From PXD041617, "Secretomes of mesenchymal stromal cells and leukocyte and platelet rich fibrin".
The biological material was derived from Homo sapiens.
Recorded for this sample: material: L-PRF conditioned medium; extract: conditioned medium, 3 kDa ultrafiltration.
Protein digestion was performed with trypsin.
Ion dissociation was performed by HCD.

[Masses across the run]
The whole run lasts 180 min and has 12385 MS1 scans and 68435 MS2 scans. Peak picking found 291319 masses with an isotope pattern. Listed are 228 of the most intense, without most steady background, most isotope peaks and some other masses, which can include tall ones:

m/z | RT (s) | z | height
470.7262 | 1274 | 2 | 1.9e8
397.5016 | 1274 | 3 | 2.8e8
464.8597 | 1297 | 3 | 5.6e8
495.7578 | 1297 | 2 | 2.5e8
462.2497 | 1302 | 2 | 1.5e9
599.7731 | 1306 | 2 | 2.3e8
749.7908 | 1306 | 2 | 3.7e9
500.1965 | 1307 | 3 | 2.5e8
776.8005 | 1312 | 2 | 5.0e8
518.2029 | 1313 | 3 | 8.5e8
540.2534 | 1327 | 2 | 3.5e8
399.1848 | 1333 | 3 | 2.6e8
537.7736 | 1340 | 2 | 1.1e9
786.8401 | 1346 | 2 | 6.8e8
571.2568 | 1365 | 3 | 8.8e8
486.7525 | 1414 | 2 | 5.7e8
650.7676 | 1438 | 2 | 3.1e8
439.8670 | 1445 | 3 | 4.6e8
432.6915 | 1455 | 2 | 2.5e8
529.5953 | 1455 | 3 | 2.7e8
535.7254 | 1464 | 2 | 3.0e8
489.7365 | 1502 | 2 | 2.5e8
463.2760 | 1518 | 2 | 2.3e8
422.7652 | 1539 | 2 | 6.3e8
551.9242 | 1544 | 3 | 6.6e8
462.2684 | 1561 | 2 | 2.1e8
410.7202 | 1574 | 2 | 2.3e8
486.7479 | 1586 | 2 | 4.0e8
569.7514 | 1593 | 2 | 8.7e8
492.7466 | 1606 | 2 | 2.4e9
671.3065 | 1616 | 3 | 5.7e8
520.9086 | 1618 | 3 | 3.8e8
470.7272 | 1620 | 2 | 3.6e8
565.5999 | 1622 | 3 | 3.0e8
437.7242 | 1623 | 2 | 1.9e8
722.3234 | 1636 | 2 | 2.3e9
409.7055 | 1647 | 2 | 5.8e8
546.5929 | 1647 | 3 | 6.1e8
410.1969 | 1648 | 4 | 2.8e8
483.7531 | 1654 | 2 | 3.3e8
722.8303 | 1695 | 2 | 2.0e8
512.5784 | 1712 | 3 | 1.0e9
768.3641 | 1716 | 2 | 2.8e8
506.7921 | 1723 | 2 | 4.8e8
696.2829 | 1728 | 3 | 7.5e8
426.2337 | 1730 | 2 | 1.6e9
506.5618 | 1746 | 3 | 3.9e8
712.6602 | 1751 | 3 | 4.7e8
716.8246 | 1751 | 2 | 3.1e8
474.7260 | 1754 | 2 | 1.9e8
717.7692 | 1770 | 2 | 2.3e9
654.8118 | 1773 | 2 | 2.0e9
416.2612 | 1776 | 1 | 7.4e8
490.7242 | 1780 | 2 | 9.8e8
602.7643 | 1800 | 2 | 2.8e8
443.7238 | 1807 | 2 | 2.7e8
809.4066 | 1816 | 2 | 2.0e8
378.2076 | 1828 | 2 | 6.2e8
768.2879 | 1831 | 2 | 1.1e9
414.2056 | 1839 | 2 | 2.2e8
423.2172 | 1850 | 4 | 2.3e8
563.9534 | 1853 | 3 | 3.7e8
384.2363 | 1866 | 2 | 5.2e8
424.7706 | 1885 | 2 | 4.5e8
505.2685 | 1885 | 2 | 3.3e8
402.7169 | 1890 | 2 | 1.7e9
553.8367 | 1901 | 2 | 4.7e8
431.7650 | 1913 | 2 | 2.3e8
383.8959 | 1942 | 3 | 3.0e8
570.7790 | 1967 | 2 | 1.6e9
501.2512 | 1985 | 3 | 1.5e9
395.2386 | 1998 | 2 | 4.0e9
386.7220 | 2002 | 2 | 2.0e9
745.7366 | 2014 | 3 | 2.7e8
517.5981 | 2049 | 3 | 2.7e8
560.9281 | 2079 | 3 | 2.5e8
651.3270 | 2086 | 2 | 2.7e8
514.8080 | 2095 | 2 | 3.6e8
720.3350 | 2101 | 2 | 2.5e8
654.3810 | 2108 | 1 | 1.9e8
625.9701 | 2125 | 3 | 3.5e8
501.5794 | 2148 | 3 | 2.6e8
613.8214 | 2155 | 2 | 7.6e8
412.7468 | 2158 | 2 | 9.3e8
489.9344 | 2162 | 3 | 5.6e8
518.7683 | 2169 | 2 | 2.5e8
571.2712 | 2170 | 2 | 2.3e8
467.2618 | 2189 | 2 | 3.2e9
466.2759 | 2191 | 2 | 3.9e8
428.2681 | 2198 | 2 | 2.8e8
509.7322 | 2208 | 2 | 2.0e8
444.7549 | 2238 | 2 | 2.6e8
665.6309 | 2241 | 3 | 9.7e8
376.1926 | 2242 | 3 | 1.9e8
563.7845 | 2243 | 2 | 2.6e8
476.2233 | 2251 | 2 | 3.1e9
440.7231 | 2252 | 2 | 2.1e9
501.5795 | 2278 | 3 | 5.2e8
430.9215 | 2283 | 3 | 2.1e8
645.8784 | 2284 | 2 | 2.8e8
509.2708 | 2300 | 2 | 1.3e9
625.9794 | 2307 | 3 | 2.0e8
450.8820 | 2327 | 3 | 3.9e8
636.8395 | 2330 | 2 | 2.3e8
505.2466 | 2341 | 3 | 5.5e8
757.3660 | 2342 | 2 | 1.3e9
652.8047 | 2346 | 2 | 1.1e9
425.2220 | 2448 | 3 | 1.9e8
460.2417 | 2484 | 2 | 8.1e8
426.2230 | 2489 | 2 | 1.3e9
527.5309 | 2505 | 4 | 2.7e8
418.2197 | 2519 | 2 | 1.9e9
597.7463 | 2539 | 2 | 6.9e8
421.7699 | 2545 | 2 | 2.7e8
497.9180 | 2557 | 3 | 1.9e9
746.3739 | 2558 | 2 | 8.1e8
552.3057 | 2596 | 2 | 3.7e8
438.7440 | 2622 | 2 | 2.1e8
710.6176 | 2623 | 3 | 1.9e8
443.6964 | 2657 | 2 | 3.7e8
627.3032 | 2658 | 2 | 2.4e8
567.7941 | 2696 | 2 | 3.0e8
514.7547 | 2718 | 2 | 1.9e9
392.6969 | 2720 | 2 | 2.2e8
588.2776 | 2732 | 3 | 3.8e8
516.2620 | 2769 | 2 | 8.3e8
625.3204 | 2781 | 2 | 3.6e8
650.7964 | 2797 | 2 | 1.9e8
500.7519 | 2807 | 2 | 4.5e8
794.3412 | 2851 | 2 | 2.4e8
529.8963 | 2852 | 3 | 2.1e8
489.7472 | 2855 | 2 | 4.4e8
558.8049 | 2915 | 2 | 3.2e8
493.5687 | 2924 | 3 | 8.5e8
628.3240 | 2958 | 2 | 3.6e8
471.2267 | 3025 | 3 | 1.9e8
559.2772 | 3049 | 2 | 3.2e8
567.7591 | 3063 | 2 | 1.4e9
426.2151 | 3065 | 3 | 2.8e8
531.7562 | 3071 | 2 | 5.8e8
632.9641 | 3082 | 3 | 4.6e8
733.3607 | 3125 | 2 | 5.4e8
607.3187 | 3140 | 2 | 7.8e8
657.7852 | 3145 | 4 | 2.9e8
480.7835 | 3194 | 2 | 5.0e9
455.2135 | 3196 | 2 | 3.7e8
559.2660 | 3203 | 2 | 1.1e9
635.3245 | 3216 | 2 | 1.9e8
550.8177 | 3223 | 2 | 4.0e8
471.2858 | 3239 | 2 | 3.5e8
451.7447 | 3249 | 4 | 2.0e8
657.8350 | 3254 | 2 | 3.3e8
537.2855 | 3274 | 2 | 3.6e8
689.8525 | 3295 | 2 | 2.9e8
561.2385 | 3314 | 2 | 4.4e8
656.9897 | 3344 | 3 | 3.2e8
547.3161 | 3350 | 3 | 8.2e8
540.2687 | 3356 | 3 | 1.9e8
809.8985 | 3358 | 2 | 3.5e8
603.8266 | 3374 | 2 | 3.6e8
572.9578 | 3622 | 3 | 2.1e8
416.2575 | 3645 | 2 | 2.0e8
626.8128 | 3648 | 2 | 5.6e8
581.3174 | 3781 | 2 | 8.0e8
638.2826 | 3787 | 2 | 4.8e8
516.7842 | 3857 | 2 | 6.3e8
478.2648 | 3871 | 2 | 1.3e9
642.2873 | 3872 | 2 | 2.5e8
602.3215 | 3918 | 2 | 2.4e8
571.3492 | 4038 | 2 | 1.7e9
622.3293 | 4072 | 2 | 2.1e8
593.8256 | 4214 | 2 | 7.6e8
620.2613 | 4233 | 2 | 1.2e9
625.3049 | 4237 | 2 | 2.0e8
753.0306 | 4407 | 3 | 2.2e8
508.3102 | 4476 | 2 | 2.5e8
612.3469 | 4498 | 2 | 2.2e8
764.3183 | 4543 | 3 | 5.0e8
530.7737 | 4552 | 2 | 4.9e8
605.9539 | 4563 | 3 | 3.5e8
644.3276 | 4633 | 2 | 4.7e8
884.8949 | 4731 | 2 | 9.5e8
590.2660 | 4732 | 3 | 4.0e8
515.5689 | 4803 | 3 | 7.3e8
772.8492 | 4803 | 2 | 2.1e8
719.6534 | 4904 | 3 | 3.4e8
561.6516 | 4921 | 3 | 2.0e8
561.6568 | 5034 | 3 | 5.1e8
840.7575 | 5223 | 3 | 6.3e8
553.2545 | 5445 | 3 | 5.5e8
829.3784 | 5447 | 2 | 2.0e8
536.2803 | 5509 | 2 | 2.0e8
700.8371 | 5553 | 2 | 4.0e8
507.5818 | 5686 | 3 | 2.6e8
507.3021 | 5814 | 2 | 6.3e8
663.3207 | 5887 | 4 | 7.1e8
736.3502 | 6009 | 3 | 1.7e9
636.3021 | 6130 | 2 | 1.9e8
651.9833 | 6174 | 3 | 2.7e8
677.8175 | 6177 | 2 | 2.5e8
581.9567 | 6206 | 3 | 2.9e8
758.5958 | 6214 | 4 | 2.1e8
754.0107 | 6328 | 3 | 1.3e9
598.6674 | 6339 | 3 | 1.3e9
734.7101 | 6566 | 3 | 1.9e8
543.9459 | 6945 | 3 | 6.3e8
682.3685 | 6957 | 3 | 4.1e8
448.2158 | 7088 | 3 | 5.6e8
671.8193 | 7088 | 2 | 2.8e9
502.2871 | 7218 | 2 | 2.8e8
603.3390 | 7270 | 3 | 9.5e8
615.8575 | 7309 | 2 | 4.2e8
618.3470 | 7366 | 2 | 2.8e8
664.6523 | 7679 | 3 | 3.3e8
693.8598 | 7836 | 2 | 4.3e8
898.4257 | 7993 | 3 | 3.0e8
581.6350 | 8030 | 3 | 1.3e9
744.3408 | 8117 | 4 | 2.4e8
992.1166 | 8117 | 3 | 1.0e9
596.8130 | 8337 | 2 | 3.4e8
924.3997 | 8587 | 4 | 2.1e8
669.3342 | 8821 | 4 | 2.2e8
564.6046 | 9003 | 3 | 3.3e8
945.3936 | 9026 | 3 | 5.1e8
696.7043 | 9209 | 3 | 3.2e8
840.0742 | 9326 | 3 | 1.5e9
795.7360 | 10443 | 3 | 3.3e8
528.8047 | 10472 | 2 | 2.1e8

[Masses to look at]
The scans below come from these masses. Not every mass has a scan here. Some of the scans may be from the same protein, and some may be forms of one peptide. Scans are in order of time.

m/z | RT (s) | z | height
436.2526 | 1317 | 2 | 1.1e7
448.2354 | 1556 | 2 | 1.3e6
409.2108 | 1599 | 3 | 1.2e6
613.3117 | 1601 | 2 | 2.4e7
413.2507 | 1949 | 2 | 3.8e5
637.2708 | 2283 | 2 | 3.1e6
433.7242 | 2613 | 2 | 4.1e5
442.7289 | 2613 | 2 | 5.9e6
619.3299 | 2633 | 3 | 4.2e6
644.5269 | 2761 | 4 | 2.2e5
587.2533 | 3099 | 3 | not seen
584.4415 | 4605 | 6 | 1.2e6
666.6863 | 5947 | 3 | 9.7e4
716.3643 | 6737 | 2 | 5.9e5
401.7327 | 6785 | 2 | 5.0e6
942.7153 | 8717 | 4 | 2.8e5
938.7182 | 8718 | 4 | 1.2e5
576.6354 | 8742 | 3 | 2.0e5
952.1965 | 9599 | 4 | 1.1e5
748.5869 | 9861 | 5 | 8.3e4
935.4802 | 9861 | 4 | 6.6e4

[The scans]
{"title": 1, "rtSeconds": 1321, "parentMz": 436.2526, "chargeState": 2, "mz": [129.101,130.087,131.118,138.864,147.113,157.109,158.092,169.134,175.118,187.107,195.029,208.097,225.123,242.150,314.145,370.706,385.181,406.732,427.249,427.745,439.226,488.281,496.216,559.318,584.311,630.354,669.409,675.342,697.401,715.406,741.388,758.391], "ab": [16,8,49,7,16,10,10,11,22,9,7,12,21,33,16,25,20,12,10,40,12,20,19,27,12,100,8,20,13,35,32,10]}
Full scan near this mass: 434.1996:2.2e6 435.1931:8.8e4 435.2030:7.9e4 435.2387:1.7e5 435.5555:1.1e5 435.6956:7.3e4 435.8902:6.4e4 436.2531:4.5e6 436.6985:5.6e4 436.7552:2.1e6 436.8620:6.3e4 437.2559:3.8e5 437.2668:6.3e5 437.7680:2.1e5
Top candidate: unassigned

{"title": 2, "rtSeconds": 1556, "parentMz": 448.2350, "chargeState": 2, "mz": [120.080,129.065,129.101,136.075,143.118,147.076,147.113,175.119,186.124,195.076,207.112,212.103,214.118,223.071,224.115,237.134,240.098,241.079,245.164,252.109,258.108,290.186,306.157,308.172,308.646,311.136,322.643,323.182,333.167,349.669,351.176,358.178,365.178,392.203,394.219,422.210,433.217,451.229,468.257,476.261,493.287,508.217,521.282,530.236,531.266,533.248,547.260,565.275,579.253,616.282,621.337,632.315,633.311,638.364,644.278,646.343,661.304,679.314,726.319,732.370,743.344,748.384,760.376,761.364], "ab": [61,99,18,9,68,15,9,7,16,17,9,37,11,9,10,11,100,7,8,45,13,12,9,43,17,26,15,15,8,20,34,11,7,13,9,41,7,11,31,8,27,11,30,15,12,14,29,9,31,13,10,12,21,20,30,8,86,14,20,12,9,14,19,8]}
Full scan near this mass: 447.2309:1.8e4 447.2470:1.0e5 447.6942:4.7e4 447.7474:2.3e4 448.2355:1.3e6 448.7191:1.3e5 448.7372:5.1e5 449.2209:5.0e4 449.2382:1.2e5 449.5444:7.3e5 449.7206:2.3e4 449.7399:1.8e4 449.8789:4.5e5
Top candidate: EQAVHNVV 98%
Source protein: Apolipoprotein F (APOF, Q13790)
Fragment ions:
  468.26 y(4)
  638.36 y(6)
  258.11 b(2)
  565.28 b(5)
  679.31 b(6)
  451.23 y(4)-NH3
  621.34 y(6)-NH3
  240.10 b(2)-H2O
  241.08 b(2)-NH3
  311.14 b(3)-H2O
  547.26 b(5)-H2O
  661.30 b(6)-H2O
  760.38 b(7)-H2O
  761.36 b(7)-NH3
  308.17 int AVH
  351.18 int VHN

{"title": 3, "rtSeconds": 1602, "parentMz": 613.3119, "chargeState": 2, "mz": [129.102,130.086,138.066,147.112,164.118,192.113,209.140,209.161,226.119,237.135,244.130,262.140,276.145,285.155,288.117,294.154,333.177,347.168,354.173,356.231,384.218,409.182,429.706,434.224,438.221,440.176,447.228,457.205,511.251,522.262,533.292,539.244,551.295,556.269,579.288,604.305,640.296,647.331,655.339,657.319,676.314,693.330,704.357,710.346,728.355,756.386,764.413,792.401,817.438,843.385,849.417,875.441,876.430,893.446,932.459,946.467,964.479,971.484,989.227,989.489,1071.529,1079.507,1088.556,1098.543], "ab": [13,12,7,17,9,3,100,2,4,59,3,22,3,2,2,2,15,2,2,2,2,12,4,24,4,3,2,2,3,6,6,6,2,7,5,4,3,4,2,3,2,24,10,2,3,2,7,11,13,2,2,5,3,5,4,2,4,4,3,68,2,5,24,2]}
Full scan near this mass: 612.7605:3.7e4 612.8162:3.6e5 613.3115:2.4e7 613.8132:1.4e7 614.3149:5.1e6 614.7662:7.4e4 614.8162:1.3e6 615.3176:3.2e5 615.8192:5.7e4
Top candidate: HVGDLGNVTADK 99%
Source protein: Superoxide dismutase [Cu-Zn] (SOD1, P00441)
Fragment ions:
  147.11 y(1)
  262.14 y(2)
  333.18 y(3)
  434.22 y(4)
  533.29 y(5)
  647.33 y(6)
  704.36 y(7)
  817.44 y(8)
  932.46 y(9)
  989.49 y(10)
  1088.56 y(11)
  237.14 b(2)
  294.15 b(3)
  409.18 b(4)
  522.26 b(5)
  579.29 b(6)
  693.33 b(7)
  347.17 b(7)++
  792.40 b(8)
  893.45 b(9)
  447.23 b(9)++
  964.48 b(10)
  1079.51 b(11)
  129.10 y(1)-H2O
  130.09 y(1)-NH3
  244.13 y(2)-H2O
  971.48 y(10)-H2O
  1071.53 y(11)-NH3
  276.15 b(3)-H2O
  875.44 b(9)-H2O
  876.43 b(9)-NH3
  438.22 b(9)-H2O++
  946.47 b(10)-H2O
  209.14 a(2)
  551.30 a(6)
  604.31 parent-H2O++
  285.16 int LGN
  288.12 int TAD

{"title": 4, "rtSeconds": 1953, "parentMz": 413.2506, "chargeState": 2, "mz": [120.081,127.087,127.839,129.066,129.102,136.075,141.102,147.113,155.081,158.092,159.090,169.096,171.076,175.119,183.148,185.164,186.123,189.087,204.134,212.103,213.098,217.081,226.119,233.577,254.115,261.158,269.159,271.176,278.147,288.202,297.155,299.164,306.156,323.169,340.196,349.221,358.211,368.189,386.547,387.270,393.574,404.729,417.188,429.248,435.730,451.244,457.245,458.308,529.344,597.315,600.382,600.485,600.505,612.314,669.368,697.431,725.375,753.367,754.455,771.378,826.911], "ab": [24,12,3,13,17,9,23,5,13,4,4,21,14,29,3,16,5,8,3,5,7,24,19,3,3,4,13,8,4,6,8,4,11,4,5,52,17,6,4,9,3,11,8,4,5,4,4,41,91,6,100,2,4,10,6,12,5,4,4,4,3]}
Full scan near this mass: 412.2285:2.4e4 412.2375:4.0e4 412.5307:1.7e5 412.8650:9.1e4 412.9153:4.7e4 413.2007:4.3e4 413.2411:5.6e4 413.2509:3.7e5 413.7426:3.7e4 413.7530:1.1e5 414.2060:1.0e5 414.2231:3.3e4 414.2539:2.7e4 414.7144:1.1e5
Top candidate: AGPAAAVLR 99%
Source protein: C-X-C motif chemokine 5 (CXCL5, P42830)
Fragment ions:
  175.12 y(1)
  288.20 y(2)
  387.27 y(3)
  458.31 y(4)
  529.34 y(5)
  600.38 y(6)
  697.43 y(7)
  349.22 y(7)++
  754.46 y(8)
  129.07 b(2)
  226.12 b(3)
  297.16 b(4)
  368.19 b(5)
  158.09 y(1)-NH3
  271.18 y(2)-NH3
  269.16 a(4)
  340.20 a(5)
  127.09 int GP-CO
  141.10 int PA-CO
  155.08 int GP
  169.10 int PA

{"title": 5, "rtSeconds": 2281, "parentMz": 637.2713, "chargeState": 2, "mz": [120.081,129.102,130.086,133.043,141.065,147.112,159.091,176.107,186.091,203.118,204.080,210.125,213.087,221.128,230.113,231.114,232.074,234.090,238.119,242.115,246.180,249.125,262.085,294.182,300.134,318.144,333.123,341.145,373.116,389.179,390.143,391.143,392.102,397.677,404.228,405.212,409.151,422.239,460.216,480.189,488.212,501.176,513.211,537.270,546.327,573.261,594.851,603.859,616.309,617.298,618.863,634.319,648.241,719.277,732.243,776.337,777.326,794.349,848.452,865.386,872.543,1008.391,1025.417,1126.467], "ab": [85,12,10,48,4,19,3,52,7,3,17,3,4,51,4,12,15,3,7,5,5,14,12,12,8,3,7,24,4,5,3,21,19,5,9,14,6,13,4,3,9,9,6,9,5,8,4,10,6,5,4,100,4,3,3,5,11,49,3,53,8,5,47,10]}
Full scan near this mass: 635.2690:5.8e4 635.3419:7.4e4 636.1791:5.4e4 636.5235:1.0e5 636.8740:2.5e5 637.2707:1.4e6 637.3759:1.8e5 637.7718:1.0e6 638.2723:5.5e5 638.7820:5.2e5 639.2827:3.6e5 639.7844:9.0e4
Top candidate: FTC(cam)AC(cam)PDQFK 99%
Source protein: Factor VII-activating protease (HABP2, Q14520)
Fragment ions:
  147.11 y(1)
  294.18 y(2)
  422.24 y(3)
  537.27 y(4)
  634.32 y(5)
  794.35 y(6)
  397.68 y(6)++
  865.39 y(7)
  1025.42 y(8)
  513.21 y(8)++
  1126.47 y(9)
  249.13 b(2)
  409.15 b(3)
  480.19 b(4)
  129.10 y(1)-H2O
  130.09 y(1)-NH3
  404.23 y(3)-H2O
  405.21 y(3)-NH3
  616.31 y(5)-H2O
  617.30 y(5)-NH3
  776.34 y(6)-H2O
  777.33 y(6)-NH3
  1008.39 y(8)-NH3
  231.11 b(2)-H2O
  391.14 b(3)-H2O
  221.13 a(2)
  204.08 int C(cam)A-CO
  213.09 int PD
  232.07 int C(cam)A
  234.09 int TC(cam)-CO
  262.09 int TC(cam)
  333.12 int TC(cam)A
  341.15 int PDQ
  373.12 int C(cam)PD
  392.10 int C(cam)AC(cam)
  488.21 int PDQF
  501.18 int C(cam)PDQ
  120.08 imm. F
  133.04 imm. C(cam)

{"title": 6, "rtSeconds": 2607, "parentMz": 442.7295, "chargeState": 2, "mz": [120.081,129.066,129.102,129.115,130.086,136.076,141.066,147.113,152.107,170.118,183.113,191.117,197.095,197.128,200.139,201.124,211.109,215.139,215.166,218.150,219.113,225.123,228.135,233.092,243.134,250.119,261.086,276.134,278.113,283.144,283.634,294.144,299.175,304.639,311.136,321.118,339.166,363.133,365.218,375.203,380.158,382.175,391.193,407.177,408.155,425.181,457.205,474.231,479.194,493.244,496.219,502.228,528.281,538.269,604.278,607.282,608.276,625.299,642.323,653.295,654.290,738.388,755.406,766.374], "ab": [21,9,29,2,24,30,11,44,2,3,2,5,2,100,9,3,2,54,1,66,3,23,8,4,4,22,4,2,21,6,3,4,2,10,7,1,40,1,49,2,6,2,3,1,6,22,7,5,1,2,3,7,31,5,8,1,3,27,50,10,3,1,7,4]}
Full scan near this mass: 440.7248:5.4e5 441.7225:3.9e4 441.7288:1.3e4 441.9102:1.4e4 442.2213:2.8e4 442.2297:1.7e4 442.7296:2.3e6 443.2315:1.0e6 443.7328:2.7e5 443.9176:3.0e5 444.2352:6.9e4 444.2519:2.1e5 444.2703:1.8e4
Top candidate: ELNYFAK 99%
Source protein: Phosphoglycerate kinase 1 (PGK1, P00558)
Fragment ions:
  147.11 y(1)
  218.15 y(2)
  365.22 y(3)
  528.28 y(4)
  642.32 y(5)
  755.41 y(6)
  243.13 b(2)
  129.10 y(1)-H2O
  130.09 y(1)-NH3
  200.14 y(2)-H2O
  201.12 y(2)-NH3
  625.30 y(5)-NH3
  738.39 y(6)-NH3
  225.12 b(2)-H2O
  339.17 b(3)-H2O
  502.23 b(4)-H2O
  215.14 a(2)
  191.12 int FA-CO
  219.11 int FA
  228.14 int LN
  250.12 int NY-CO
  278.11 int NY
  283.14 int YF-CO
  311.14 int YF
  382.18 int YFA
  425.18 int NYF
  496.22 int NYFA
  538.27 int LNYF
  120.08 imm. F
  136.08 imm. Y

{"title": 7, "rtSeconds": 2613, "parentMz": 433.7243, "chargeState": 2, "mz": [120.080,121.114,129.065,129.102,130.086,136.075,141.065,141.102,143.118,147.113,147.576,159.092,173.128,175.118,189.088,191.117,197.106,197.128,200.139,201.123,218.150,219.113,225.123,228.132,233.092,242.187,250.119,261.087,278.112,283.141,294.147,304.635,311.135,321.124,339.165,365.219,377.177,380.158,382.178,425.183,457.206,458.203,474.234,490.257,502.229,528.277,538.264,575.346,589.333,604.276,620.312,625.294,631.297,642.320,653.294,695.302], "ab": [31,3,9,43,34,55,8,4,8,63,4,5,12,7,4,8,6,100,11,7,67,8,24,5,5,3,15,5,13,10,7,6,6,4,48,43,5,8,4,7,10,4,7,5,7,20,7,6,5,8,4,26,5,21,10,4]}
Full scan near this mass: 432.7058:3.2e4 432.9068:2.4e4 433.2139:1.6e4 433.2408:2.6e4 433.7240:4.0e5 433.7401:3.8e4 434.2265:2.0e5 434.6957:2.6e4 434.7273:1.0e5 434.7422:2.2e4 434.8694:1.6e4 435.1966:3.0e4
Against scan 6, this peptide measures about 18.01 Da lighter. Shared peaks include scan 6's y(1), y(2), y(3), y(4) and y(5). Shifted by that mass: scan 6's b(2) to 225.12.
Top candidate: (pyro)-ELNYFAK 75% / another sequence or form 25%
Source protein: Phosphoglycerate kinase 1 (PGK1, P00558), if the peptide is right
Fragment ions:
  147.11 y(1)
  218.15 y(2)
  365.22 y(3)
  528.28 y(4)
  642.32 y(5)
  225.12 b(2)
  339.17 b(3)
  502.23 b(4)
  129.10 y(1)-H2O
  130.09 y(1)-NH3
  200.14 y(2)-H2O
  201.12 y(2)-NH3
  625.29 y(5)-NH3
  197.13 a(2)
  474.23 a(4)
  191.12 int FA-CO
  219.11 int FA
  228.13 int LN
  250.12 int NY-CO
  278.11 int NY
  382.18 int YFA
  425.18 int NYF
  538.26 int LNYF
  120.08 imm. F
  136.08 imm. Y

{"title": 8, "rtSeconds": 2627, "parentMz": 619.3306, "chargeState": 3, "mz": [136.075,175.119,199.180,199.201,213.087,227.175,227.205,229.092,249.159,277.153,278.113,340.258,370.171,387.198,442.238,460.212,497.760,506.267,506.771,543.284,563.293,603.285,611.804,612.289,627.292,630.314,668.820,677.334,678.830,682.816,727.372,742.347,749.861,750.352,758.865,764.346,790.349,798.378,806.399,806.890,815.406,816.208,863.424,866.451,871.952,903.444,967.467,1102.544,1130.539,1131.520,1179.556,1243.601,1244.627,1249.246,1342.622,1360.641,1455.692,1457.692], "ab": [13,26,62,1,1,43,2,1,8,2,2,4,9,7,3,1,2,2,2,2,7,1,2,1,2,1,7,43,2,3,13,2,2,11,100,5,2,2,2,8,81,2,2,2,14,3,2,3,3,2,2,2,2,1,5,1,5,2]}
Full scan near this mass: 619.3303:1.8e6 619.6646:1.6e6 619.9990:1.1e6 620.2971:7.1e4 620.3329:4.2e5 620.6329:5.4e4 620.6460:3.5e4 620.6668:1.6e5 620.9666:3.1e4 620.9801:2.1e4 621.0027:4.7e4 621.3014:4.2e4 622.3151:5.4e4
Top candidate: LLIYSASYRYT(-h2o)GVPDR 15% / LLIYS(-h2o)ASYRYTGVPDR 10% / LLIYSAS(-h2o)YRYTGVPDR 10% / another sequence or form 65%
Fragment ions for the leading candidate:
  175.12 y(1)
  387.20 y(3)
  543.28 y(5)
  677.33 y(12)++
  758.87 y(13)++
  815.41 y(14)++
  871.95 y(15)++
  227.18 b(2)
  340.26 b(3)
  370.17 y(3)-NH3
  668.82 y(12)-NH3++
  749.86 y(13)-H2O++
  750.35 y(13)-NH3++
  806.40 y(14)-H2O++
  806.89 y(14)-NH3++
  863.42 y(15)-NH3++
  199.18 a(2)
  213.09 int PD
  249.16 int IY-CO
  277.15 int IY
  136.08 imm. Y

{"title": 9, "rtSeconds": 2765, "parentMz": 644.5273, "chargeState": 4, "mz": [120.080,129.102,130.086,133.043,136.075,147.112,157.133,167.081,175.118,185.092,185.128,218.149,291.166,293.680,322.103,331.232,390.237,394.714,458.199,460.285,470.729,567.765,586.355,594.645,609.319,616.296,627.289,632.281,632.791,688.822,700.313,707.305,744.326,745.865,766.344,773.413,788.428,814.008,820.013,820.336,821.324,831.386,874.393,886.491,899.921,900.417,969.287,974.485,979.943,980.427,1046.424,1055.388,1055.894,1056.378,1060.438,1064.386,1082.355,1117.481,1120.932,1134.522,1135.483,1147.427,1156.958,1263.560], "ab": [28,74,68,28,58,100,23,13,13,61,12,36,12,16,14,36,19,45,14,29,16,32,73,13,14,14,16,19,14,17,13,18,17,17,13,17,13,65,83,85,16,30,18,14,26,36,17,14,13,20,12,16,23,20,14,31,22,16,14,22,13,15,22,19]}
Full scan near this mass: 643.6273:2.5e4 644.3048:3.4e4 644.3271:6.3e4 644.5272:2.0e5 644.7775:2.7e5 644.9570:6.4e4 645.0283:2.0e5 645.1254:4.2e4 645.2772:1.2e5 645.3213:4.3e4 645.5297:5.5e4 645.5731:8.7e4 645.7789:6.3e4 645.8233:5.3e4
Top candidate: unknown

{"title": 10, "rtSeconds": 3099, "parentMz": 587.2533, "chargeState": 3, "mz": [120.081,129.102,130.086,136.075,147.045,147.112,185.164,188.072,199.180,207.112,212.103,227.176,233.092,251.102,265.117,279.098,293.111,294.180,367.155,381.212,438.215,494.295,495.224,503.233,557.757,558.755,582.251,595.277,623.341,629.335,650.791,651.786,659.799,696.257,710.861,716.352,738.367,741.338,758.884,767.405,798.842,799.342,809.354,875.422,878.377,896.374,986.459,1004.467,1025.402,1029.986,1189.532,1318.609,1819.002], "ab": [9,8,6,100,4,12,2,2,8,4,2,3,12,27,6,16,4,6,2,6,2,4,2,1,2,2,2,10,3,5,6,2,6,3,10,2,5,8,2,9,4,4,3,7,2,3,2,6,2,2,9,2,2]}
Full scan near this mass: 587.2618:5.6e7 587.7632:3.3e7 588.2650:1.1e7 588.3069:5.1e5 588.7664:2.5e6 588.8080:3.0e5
Top candidate: YDYEGQEHDELSFK 99%
Source protein: Protein kinase C and casein kinase substrate in neurons protein 2 (PACSIN2, Q9UNF0)
Fragment ions:
  147.11 y(1)
  294.18 y(2)
  381.21 y(3)
  494.30 y(4)
  623.34 y(5)
  738.37 y(6)
  875.42 y(7)
  438.22 y(7)++
  1004.47 y(8)
  1189.53 y(10)
  595.28 y(10)++
  659.80 y(11)++
  741.34 y(12)++
  798.84 y(13)++
  279.10 b(2)
  129.10 y(1)-H2O
  130.09 y(1)-NH3
  986.46 y(8)-H2O
  557.76 y(9)-H2O++
  650.79 y(11)-H2O++
  251.10 a(2)
  265.12 int YE-CO
  293.11 int YE
  120.08 imm. F
  136.08 imm. Y
  799.34 y(13)++ 13C

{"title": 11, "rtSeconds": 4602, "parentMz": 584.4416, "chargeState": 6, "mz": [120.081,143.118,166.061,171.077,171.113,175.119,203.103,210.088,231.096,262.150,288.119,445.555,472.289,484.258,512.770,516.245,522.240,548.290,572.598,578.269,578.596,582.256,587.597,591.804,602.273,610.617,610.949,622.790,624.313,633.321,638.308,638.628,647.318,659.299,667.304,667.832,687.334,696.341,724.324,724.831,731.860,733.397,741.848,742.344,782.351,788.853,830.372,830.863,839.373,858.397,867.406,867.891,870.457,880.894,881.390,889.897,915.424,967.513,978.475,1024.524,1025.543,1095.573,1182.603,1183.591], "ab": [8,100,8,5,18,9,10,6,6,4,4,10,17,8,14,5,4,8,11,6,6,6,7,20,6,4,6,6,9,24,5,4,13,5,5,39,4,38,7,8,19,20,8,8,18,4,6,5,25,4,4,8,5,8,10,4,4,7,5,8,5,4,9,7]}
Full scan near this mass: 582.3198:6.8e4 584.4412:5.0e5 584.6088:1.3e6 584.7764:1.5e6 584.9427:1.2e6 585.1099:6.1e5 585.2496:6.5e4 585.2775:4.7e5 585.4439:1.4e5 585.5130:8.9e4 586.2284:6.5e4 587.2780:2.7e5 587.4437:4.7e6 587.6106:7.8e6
Top candidate: GLTEGLHGFHVHEFGDNTAGC(cam)T(-h2o)SAGPHFNPLSR 35% / another sequence or form 65%
Source protein: Superoxide dismutase [Cu-Zn] (SOD1, P00441), if the peptide is right
Fragment ions:
  175.12 y(1)
  262.15 y(2)
  472.29 y(4)
  733.40 y(6)
  870.46 y(7)
  967.51 y(8)
  484.26 y(8)++
  1024.52 y(9)
  512.77 y(9)++
  1095.57 y(10)
  548.29 y(10)++
  1182.60 y(11)
  591.80 y(11)++
  633.32 y(12)++
  741.85 y(14)++
  171.11 b(2)
  867.41 b(16)++
  624.31 y(12)-H2O++
  858.40 b(16)-H2O++
  915.42 b(17)-H2O++
  143.12 a(2)
  171.08 int T(-h2o)S
  203.10 int TE-CO
  231.10 int TE
  288.12 int TEG
  120.08 imm. F
  742.34 y(14)++ 13C

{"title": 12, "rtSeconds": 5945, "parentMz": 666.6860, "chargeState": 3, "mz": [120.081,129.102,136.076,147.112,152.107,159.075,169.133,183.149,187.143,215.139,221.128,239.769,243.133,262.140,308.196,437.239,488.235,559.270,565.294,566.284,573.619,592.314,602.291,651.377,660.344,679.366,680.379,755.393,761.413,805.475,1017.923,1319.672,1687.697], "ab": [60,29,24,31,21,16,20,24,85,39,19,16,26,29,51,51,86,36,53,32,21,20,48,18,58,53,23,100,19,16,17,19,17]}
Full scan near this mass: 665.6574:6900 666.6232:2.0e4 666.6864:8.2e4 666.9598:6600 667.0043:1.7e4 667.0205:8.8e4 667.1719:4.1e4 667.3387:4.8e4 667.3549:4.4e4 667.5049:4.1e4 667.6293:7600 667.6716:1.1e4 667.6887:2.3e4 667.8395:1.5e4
Top candidate: IEEPPIPPLEQPVAPEDK 90%
Source protein: (E3-independent) E2 ubiquitin-conjugating enzyme (UBE2O, Q9C0C9)
Fragment ions:
  147.11 y(1)
  262.14 y(2)
  488.24 y(4)
  559.27 y(5)
  755.39 y(7)
  1319.67 y(12)
  660.34 y(12)++
  243.13 b(2)
  566.28 b(5)
  679.37 b(6)
  129.10 y(1)-H2O
  215.14 a(2)
  308.20 int PPI
  437.24 int EPPI
  565.29 int PPLEQ

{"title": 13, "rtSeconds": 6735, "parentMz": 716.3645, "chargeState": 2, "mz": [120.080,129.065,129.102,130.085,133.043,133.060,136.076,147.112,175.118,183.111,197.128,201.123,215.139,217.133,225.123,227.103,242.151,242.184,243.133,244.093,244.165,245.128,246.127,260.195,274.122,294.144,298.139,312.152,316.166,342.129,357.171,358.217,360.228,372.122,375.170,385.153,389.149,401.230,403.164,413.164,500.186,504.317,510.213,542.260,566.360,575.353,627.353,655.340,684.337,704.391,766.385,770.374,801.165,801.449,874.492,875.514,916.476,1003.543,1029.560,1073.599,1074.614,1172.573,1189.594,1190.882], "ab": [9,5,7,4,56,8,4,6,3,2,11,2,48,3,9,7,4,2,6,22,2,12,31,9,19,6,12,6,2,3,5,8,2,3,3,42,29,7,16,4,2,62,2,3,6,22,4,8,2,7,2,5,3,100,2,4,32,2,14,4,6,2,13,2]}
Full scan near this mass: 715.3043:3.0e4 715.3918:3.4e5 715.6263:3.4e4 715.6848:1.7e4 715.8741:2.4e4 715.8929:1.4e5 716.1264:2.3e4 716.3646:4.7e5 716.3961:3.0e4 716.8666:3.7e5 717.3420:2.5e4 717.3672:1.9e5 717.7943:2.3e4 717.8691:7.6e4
Top candidate: EIC(cam)LDPEAPFLK 99%
Source protein: C-X-C motif chemokine 5 (CXCL5, P42830)
Fragment ions:
  147.11 y(1)
  260.20 y(2)
  504.32 y(4)
  575.35 y(5)
  704.39 y(6)
  801.45 y(7)
  401.23 y(7)++
  916.48 y(8)
  1029.56 y(9)
  1189.59 y(10)
  243.13 b(2)
  403.16 b(3)
  129.10 y(1)-H2O
  130.09 y(1)-NH3
  242.18 y(2)-H2O
  1172.57 y(10)-NH3
  225.12 b(2)-H2O
  385.15 b(3)-H2O
  215.14 a(2)
  375.17 a(3)
  217.13 int PF-CO
  227.10 int PE
  245.13 int PF
  246.13 int IC(cam)-CO
  274.12 int IC(cam)
  298.14 int PEA
  316.17 int APF
  342.13 int DPE
  389.15 int C(cam)LD
  413.16 int DPEA
  542.26 int PEAPF
  655.34 int PEAPFL
  120.08 imm. F
  133.04 imm. C(cam)

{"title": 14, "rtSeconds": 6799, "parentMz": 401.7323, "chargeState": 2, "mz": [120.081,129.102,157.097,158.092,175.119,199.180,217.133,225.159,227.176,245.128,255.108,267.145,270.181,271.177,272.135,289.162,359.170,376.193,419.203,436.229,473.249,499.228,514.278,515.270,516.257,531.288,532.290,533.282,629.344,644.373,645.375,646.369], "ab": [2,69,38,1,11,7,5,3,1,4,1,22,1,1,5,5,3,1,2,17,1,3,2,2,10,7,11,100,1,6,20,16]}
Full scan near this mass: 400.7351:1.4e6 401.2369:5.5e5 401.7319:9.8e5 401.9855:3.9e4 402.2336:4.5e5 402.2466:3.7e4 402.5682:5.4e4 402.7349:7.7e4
Top candidate: GVLT(-h2o)QFR 80% / another sequence or form 20%
Source protein: (E3-independent) E2 ubiquitin-conjugating enzyme (UBE2O, Q9C0C9), if the peptide is right
Fragment ions:
  175.12 y(1)
  533.28 y(4)
  267.15 y(4)++
  646.37 y(5)
  157.10 b(2)
  270.18 b(3)
  158.09 y(1)-NH3
  515.27 y(4)-H2O
  516.26 y(4)-NH3
  629.34 y(5)-NH3
  129.10 a(2)
  359.17 int T(-h2o)QF
  120.08 imm. F

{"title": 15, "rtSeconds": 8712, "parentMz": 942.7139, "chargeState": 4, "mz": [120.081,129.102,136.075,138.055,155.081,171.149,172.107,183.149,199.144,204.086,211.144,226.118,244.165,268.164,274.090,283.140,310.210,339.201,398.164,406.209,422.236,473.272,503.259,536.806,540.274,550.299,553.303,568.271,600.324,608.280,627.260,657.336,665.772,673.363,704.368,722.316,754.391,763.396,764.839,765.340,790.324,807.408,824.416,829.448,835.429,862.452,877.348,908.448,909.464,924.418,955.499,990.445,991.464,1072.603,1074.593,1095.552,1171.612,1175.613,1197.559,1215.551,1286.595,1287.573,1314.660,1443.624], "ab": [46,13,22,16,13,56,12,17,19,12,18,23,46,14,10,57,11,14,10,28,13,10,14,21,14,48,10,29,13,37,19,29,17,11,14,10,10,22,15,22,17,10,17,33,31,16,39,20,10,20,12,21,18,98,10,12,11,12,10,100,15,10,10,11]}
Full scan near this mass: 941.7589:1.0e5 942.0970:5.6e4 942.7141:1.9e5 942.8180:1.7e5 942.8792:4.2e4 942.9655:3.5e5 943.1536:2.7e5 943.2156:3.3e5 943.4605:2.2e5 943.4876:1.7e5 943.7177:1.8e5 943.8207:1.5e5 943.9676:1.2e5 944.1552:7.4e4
Top candidate: no reliable match

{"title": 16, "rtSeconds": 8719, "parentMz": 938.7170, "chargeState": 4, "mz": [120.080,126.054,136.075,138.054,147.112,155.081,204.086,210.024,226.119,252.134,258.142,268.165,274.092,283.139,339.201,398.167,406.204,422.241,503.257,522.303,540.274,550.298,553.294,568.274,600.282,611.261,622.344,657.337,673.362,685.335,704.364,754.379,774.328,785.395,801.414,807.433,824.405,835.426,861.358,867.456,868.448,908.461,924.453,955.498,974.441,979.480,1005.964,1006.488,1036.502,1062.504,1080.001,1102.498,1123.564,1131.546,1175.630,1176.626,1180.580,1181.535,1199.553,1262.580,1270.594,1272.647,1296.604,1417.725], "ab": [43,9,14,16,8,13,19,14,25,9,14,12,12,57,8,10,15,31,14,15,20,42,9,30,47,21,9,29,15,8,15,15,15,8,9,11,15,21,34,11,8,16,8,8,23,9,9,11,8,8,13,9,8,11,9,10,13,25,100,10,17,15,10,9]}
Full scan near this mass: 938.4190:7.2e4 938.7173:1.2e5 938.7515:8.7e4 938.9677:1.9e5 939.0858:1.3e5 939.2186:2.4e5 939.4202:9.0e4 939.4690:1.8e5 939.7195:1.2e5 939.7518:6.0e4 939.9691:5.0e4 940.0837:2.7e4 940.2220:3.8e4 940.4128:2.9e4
Top candidate: DGIPGQPGLPGPPGPPGPPGPPGLGGNFAPQLSYGYDEK 90%
Source protein: Collagen alpha-1(I) chain (COL1A1, P02452)
Fragment ions:
  147.11 y(1)
  611.26 y(5)
  774.33 y(6)
  861.36 y(7)
  974.44 y(8)
  1102.50 y(9)
  1199.55 y(10)
  600.28 y(10)++
  1270.59 y(11)
  568.27 b(6)
  835.43 b(9)
  1181.54 y(10)-H2O
  258.14 a(3)
  540.27 a(6)
  807.43 a(9)
  252.13 int PGP
  268.17 int GIP
  283.14 int PGQ
  339.20 int PQL
  406.20 int PGPPG
  422.24 int PGLPG
  503.26 int PGPPGP
  550.30 int PGQPGL
  120.08 imm. F
  136.08 imm. Y

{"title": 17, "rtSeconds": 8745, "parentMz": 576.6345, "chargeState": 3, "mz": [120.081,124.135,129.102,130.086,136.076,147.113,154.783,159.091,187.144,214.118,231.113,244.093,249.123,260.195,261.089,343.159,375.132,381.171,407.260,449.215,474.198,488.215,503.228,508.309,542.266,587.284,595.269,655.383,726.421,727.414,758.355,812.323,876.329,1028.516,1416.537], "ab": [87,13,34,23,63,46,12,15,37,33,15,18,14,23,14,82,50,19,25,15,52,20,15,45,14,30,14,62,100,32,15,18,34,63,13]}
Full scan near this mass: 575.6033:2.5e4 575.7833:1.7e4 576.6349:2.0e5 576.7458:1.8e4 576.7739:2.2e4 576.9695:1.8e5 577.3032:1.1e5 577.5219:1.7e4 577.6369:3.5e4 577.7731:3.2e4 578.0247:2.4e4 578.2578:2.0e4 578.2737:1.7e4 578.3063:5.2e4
Top candidate: VNEMIIGGGMAFTFLK 99%
Source protein: Phosphoglycerate kinase 1 (PGK1, P00558)
Fragment ions:
  147.11 y(1)
  260.20 y(2)
  407.26 y(3)
  508.31 y(4)
  655.38 y(5)
  726.42 y(6)
  1028.52 y(10)
  214.12 b(2)
  343.16 b(3)
  474.20 b(4)
  587.28 b(5)
  129.10 y(1)-H2O
  130.09 y(1)-NH3
  231.11 int FT-H2O
  244.09 int NE
  249.12 int FT
  261.09 int EM
  375.13 int NEM
  488.22 int NEMI
  120.08 imm. F

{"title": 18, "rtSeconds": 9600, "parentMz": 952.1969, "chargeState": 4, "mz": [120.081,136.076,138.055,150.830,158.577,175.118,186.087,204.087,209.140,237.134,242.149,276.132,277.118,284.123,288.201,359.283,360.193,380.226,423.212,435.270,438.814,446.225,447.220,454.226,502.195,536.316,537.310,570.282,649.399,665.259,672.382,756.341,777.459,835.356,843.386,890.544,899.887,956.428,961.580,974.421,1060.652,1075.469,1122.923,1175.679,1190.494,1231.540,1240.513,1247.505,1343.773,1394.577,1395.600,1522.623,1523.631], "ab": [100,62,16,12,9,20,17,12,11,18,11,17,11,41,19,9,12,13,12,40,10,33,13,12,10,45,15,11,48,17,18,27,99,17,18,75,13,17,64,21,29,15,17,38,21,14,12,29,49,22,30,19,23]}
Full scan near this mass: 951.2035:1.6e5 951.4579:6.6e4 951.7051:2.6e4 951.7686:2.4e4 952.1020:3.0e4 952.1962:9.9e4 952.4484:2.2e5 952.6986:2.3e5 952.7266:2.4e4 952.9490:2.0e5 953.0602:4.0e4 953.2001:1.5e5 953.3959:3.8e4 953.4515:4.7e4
Top candidate: HVWFGESMTDGFQFEYGGQGSDPADVAIQLTFLR 99%
Source protein: Collagen alpha-1(I) chain (COL1A1, P02452)
Fragment ions:
  175.12 y(1)
  288.20 y(2)
  435.27 y(3)
  536.32 y(4)
  649.40 y(5)
  777.46 y(6)
  890.54 y(7)
  961.58 y(8)
  1060.65 y(9)
  1175.68 y(10)
  1343.77 y(12)
  672.38 y(12)++
  237.13 b(2)
  423.21 b(3)
  570.28 b(4)
  756.34 b(6)
  843.39 b(7)
  974.42 b(8)
  1075.47 b(9)
  1190.49 b(10)
  1247.51 b(11)
  1394.58 b(12)
  1522.62 b(13)
  835.36 b(14)++
  899.89 b(15)++
  380.23 y(6)-H2O++
  209.14 a(2)
  186.09 int GQ
  242.15 int IQ
  276.13 int FQ
  277.12 int FE
  284.12 int DPA
  454.23 int PADVA
  120.08 imm. F
  136.08 imm. Y
  1523.63 b(13) 13C

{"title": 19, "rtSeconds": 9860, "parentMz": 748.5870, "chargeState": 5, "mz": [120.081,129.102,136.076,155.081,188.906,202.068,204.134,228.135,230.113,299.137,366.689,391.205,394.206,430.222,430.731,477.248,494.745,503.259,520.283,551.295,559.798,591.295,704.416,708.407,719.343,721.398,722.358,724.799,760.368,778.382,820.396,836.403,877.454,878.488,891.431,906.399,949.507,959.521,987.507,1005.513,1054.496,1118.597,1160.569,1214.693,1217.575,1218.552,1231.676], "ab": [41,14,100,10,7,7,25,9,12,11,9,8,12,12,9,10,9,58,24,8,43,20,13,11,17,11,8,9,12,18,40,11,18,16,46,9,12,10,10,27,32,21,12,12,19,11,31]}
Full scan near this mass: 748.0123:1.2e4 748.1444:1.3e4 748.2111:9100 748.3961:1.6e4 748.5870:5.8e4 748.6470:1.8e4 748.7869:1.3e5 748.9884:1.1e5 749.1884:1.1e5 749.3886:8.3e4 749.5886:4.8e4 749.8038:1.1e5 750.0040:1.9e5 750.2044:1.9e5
Top candidate: EQAVHNVVQLLPGVGTFYNLGTALYYATQNC(cam)LGK 90%
Source protein: Apolipoprotein F (APOF, Q13790)
Fragment ions:
  204.13 y(2)
  477.25 y(4)
  591.30 y(5)
  719.34 y(6)
  820.40 y(7)
  891.43 y(8)
  1054.50 y(9)
  1217.58 y(10)
  778.38 b(7)
  877.45 b(8)
  1005.51 b(9)
  503.26 b(9)++
  1118.60 b(10)
  559.80 b(10)++
  1231.68 b(11)
  129.10 y(1)-H2O
  760.37 b(7)-H2O
  430.22 b(8)-H2O++
  987.51 b(9)-H2O
  494.75 b(9)-NH3++
  551.30 b(10)-NH3++
  230.11 a(2)
  155.08 int PG
  228.14 int VQ
  120.08 imm. F
  136.08 imm. Y

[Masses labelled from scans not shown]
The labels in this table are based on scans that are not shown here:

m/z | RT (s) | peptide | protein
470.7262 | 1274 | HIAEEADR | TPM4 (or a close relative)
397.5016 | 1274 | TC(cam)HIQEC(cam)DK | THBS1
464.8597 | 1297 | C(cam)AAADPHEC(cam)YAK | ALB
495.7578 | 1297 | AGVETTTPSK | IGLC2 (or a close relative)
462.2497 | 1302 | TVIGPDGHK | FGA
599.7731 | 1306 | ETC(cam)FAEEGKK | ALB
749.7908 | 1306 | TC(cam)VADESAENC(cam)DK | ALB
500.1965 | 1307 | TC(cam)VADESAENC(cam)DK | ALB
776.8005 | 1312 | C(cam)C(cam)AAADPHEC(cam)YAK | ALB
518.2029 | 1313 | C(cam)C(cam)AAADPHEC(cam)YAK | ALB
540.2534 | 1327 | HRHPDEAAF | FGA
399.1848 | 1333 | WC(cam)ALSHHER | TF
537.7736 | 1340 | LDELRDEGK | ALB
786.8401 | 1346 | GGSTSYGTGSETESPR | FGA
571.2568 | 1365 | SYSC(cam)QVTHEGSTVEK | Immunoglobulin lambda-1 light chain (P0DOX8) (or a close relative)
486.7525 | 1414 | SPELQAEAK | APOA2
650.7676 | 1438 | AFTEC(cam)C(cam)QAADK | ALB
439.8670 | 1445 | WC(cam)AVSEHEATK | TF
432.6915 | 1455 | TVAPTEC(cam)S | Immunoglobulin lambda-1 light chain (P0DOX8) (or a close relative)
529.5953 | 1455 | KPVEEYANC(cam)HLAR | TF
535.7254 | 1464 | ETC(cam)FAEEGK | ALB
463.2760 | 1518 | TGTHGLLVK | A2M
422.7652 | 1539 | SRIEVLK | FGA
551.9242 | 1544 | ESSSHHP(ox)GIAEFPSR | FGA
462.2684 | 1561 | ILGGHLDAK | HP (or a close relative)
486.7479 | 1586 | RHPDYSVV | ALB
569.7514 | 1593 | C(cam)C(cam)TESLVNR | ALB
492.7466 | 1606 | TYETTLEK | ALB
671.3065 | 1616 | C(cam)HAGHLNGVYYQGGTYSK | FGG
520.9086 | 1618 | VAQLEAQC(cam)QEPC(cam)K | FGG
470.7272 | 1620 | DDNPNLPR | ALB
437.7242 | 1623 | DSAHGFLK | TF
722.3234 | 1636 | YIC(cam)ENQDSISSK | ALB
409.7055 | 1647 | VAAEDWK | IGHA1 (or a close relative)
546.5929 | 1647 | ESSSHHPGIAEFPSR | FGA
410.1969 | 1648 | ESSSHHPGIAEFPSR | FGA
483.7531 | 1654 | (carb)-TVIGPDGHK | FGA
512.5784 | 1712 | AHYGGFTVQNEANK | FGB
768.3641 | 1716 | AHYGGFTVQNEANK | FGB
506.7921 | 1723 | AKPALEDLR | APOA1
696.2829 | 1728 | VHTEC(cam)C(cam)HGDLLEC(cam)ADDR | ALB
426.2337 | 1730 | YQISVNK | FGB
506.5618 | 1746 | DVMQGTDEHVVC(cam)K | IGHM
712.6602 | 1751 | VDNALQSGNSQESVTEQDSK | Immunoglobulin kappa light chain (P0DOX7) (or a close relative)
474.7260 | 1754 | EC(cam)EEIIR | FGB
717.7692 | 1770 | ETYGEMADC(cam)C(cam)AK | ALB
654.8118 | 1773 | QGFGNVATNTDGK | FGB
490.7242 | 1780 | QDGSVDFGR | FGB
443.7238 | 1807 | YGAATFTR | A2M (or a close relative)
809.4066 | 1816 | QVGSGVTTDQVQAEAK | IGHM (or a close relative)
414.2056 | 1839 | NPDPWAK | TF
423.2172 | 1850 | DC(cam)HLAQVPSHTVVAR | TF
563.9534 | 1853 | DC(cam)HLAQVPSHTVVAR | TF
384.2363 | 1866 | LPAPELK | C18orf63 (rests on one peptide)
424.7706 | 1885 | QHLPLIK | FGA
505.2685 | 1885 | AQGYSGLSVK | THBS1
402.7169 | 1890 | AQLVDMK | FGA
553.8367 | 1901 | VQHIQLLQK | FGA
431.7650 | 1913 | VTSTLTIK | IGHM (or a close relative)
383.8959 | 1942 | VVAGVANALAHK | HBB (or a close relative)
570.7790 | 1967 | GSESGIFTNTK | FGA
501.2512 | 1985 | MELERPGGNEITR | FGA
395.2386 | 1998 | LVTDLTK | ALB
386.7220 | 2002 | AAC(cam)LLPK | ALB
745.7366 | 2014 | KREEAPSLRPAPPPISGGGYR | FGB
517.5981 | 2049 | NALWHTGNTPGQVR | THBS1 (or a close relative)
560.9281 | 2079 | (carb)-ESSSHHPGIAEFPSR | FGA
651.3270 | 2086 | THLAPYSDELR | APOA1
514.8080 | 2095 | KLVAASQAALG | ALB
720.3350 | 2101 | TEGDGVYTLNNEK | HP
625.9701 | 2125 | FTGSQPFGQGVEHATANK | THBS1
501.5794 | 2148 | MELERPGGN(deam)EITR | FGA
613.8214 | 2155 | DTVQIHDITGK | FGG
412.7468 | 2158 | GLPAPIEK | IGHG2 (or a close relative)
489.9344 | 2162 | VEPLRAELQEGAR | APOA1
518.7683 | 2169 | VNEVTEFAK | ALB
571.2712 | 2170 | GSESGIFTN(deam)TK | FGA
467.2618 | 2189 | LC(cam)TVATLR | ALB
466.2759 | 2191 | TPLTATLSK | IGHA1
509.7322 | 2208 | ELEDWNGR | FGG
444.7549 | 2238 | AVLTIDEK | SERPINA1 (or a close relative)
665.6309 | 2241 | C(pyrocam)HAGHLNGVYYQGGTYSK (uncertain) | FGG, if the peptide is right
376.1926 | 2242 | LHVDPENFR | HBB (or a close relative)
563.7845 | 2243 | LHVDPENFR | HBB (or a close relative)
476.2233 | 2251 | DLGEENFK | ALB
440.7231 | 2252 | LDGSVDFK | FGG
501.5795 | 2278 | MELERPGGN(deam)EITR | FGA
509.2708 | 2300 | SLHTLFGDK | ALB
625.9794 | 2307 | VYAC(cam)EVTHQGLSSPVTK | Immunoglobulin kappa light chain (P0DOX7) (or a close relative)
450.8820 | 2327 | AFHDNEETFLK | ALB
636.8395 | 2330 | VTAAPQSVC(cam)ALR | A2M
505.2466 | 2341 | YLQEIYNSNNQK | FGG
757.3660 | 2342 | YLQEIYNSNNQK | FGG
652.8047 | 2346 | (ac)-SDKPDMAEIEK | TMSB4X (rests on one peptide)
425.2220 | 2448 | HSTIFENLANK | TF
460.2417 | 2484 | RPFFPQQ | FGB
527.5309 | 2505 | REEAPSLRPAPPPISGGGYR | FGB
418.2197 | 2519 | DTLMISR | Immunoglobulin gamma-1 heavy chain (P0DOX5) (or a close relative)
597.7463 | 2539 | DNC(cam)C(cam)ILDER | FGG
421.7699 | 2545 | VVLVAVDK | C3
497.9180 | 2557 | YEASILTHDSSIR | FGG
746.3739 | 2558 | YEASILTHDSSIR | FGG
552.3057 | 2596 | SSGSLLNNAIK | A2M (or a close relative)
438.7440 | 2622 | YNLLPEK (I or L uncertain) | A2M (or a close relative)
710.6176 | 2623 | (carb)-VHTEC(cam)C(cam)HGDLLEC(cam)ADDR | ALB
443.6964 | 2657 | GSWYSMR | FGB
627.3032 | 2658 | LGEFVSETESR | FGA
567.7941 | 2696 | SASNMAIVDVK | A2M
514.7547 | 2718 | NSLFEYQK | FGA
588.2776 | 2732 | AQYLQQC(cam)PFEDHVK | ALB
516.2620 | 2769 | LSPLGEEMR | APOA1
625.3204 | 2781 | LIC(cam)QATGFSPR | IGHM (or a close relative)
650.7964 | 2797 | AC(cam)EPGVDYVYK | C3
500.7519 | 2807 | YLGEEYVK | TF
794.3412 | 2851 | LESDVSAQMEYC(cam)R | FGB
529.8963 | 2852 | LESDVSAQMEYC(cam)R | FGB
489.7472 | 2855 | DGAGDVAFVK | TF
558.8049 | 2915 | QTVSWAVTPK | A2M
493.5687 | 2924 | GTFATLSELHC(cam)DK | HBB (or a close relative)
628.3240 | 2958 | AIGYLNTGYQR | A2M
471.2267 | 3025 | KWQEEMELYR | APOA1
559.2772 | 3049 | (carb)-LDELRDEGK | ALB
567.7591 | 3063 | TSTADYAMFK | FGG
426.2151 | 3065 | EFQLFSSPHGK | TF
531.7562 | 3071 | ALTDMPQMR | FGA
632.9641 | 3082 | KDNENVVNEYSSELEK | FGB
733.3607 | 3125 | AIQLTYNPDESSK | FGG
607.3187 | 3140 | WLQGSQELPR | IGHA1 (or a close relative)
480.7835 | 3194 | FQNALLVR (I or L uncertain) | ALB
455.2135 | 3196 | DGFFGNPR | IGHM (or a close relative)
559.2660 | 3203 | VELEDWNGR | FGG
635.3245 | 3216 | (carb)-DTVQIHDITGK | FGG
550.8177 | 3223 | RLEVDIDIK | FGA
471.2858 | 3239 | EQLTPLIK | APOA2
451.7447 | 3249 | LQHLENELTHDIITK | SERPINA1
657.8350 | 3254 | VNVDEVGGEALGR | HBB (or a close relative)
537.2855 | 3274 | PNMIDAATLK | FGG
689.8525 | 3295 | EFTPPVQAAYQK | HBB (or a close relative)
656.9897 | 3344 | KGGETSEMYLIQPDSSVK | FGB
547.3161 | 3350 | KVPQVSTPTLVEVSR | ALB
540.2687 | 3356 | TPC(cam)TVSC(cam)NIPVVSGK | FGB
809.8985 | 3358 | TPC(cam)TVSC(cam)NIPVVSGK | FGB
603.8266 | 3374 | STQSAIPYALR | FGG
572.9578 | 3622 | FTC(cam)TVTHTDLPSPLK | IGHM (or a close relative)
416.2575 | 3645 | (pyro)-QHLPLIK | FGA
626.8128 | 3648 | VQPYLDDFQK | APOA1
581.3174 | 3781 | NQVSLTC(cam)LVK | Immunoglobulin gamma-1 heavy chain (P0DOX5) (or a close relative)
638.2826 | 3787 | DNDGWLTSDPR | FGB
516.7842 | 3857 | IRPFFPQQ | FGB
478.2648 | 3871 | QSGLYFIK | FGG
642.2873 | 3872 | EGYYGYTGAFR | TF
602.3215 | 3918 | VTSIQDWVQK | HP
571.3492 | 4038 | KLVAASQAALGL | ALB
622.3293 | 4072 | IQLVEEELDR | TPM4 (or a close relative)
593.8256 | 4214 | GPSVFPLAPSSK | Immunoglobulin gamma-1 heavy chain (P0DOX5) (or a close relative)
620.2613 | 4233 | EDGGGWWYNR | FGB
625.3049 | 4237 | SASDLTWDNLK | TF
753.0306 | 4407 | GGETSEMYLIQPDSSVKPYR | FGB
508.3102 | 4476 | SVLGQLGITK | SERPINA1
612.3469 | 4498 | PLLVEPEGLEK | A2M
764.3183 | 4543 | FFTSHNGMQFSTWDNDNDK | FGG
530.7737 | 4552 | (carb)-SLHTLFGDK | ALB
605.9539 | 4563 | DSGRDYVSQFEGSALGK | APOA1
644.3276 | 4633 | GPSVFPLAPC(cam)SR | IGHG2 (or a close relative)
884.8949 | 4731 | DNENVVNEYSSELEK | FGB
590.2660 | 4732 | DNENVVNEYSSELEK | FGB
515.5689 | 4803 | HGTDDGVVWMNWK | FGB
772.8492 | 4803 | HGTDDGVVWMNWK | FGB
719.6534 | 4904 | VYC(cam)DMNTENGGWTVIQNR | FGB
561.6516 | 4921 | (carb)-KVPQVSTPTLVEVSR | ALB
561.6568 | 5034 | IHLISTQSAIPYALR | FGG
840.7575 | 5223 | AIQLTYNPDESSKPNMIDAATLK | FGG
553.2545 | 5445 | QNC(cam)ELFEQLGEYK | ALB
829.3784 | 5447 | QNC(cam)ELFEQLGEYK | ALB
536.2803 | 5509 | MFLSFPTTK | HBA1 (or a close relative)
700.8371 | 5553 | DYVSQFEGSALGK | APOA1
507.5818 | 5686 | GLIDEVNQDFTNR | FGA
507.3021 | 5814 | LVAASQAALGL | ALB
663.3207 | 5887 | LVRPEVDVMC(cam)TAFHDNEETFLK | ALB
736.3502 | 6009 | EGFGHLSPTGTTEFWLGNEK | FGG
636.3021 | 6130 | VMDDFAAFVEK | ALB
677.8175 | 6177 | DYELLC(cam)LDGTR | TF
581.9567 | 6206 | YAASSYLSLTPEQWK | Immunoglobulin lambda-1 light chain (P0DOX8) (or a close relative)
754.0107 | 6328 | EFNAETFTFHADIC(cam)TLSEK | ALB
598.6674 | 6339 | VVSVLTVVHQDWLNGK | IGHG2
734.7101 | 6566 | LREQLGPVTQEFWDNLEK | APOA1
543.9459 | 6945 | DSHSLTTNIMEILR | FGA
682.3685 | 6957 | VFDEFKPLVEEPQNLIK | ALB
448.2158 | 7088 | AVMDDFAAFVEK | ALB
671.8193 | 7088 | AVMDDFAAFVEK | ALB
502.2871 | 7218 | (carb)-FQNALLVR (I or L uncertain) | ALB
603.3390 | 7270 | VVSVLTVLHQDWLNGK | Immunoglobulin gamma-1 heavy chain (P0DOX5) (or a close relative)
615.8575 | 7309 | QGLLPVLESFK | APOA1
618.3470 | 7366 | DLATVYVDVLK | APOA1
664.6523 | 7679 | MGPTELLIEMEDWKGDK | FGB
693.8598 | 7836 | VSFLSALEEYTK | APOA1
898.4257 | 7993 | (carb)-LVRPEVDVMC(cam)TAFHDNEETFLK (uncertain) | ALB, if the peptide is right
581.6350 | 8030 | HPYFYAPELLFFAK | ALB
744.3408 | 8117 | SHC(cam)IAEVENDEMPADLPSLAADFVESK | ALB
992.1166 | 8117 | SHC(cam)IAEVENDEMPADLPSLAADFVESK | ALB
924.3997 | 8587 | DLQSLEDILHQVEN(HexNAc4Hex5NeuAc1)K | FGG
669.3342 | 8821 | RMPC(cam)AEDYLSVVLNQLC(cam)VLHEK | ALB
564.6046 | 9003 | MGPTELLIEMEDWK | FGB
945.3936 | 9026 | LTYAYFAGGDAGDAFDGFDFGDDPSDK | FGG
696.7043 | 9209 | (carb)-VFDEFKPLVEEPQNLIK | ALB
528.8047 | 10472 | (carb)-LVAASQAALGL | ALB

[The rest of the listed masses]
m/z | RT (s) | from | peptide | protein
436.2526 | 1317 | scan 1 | unknown | -
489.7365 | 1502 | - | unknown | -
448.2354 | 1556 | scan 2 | EQAVHNVV | APOF
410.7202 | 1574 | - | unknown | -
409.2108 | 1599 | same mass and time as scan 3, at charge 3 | HVGDLGNVTADK | SOD1
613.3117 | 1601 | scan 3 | HVGDLGNVTADK | SOD1
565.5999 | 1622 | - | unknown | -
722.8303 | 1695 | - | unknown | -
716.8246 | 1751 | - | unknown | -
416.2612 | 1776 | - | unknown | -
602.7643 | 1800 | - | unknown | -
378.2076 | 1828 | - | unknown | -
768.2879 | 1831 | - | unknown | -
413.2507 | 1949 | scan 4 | AGPAAAVLR | CXCL5
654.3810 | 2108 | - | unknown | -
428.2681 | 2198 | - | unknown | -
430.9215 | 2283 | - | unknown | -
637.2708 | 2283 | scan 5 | FTC(cam)AC(cam)PDQFK | HABP2
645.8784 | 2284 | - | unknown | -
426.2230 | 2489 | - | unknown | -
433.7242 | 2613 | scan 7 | (pyro)-ELNYFAK (uncertain) | PGK1, if the peptide is right
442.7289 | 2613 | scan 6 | ELNYFAK | PGK1
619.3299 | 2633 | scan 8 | LLIYSASYRYT(-h2o)GVPDR (only a guess) | -
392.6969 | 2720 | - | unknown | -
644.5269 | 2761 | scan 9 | unknown | -
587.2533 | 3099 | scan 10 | YDYEGQEHDELSFK | PACSIN2
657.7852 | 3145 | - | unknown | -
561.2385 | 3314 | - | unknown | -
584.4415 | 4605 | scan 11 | GLTEGLHGFHVHEFGDNTAGC(cam)T(-h2o)SAGPHFNPLSR (only a guess) | SOD1, if the peptide is right
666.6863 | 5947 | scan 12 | IEEPPIPPLEQPVAPEDK | UBE2O
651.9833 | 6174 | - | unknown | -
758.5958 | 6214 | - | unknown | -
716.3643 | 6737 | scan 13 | EIC(cam)LDPEAPFLK | CXCL5
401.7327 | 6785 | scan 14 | GVLT(-h2o)QFR (uncertain) | UBE2O, if the peptide is right
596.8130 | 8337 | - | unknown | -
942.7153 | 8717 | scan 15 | unknown | -
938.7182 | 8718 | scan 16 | DGIPGQPGLPGPPGPPGPPGPPGLGGNFAPQLSYGYDEK | COL1A1
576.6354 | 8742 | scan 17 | VNEMIIGGGMAFTFLK | PGK1
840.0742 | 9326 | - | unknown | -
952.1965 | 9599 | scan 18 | HVWFGESMTDGFQFEYGGQGSDPADVAIQLTFLR | COL1A1
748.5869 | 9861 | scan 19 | EQAVHNVVQLLPGVGTFYNLGTALYYATQNC(cam)LGK | APOF
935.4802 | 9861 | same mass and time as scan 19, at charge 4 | EQAVHNVVQLLPGVGTFYNLGTALYYATQNC(cam)LGK | APOF
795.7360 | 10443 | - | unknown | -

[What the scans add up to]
- Scans 2 and 19: 2 peptides of Apolipoprotein F (APOF, Q13790). These scans cover residues 176-209 of its 326 residues.
- Scans 4 and 13: 2 peptides of C-X-C motif chemokine 5 (CXCL5, P42830). These scans cover residues 37-45 and 89-100 of its 114 residues.
- Scans 6 and 17: 2 peptides of Phosphoglycerate kinase 1 (PGK1, P00558). These scans cover residues 193-199 and 231-246 of its 417 residues. Scan 7 may belong here too.
- Scans 16 and 18: 2 peptides of Collagen alpha-1(I) chain (COL1A1, P02452). These scans cover residues 132-170 and 1323-1356 of its 1464 residues.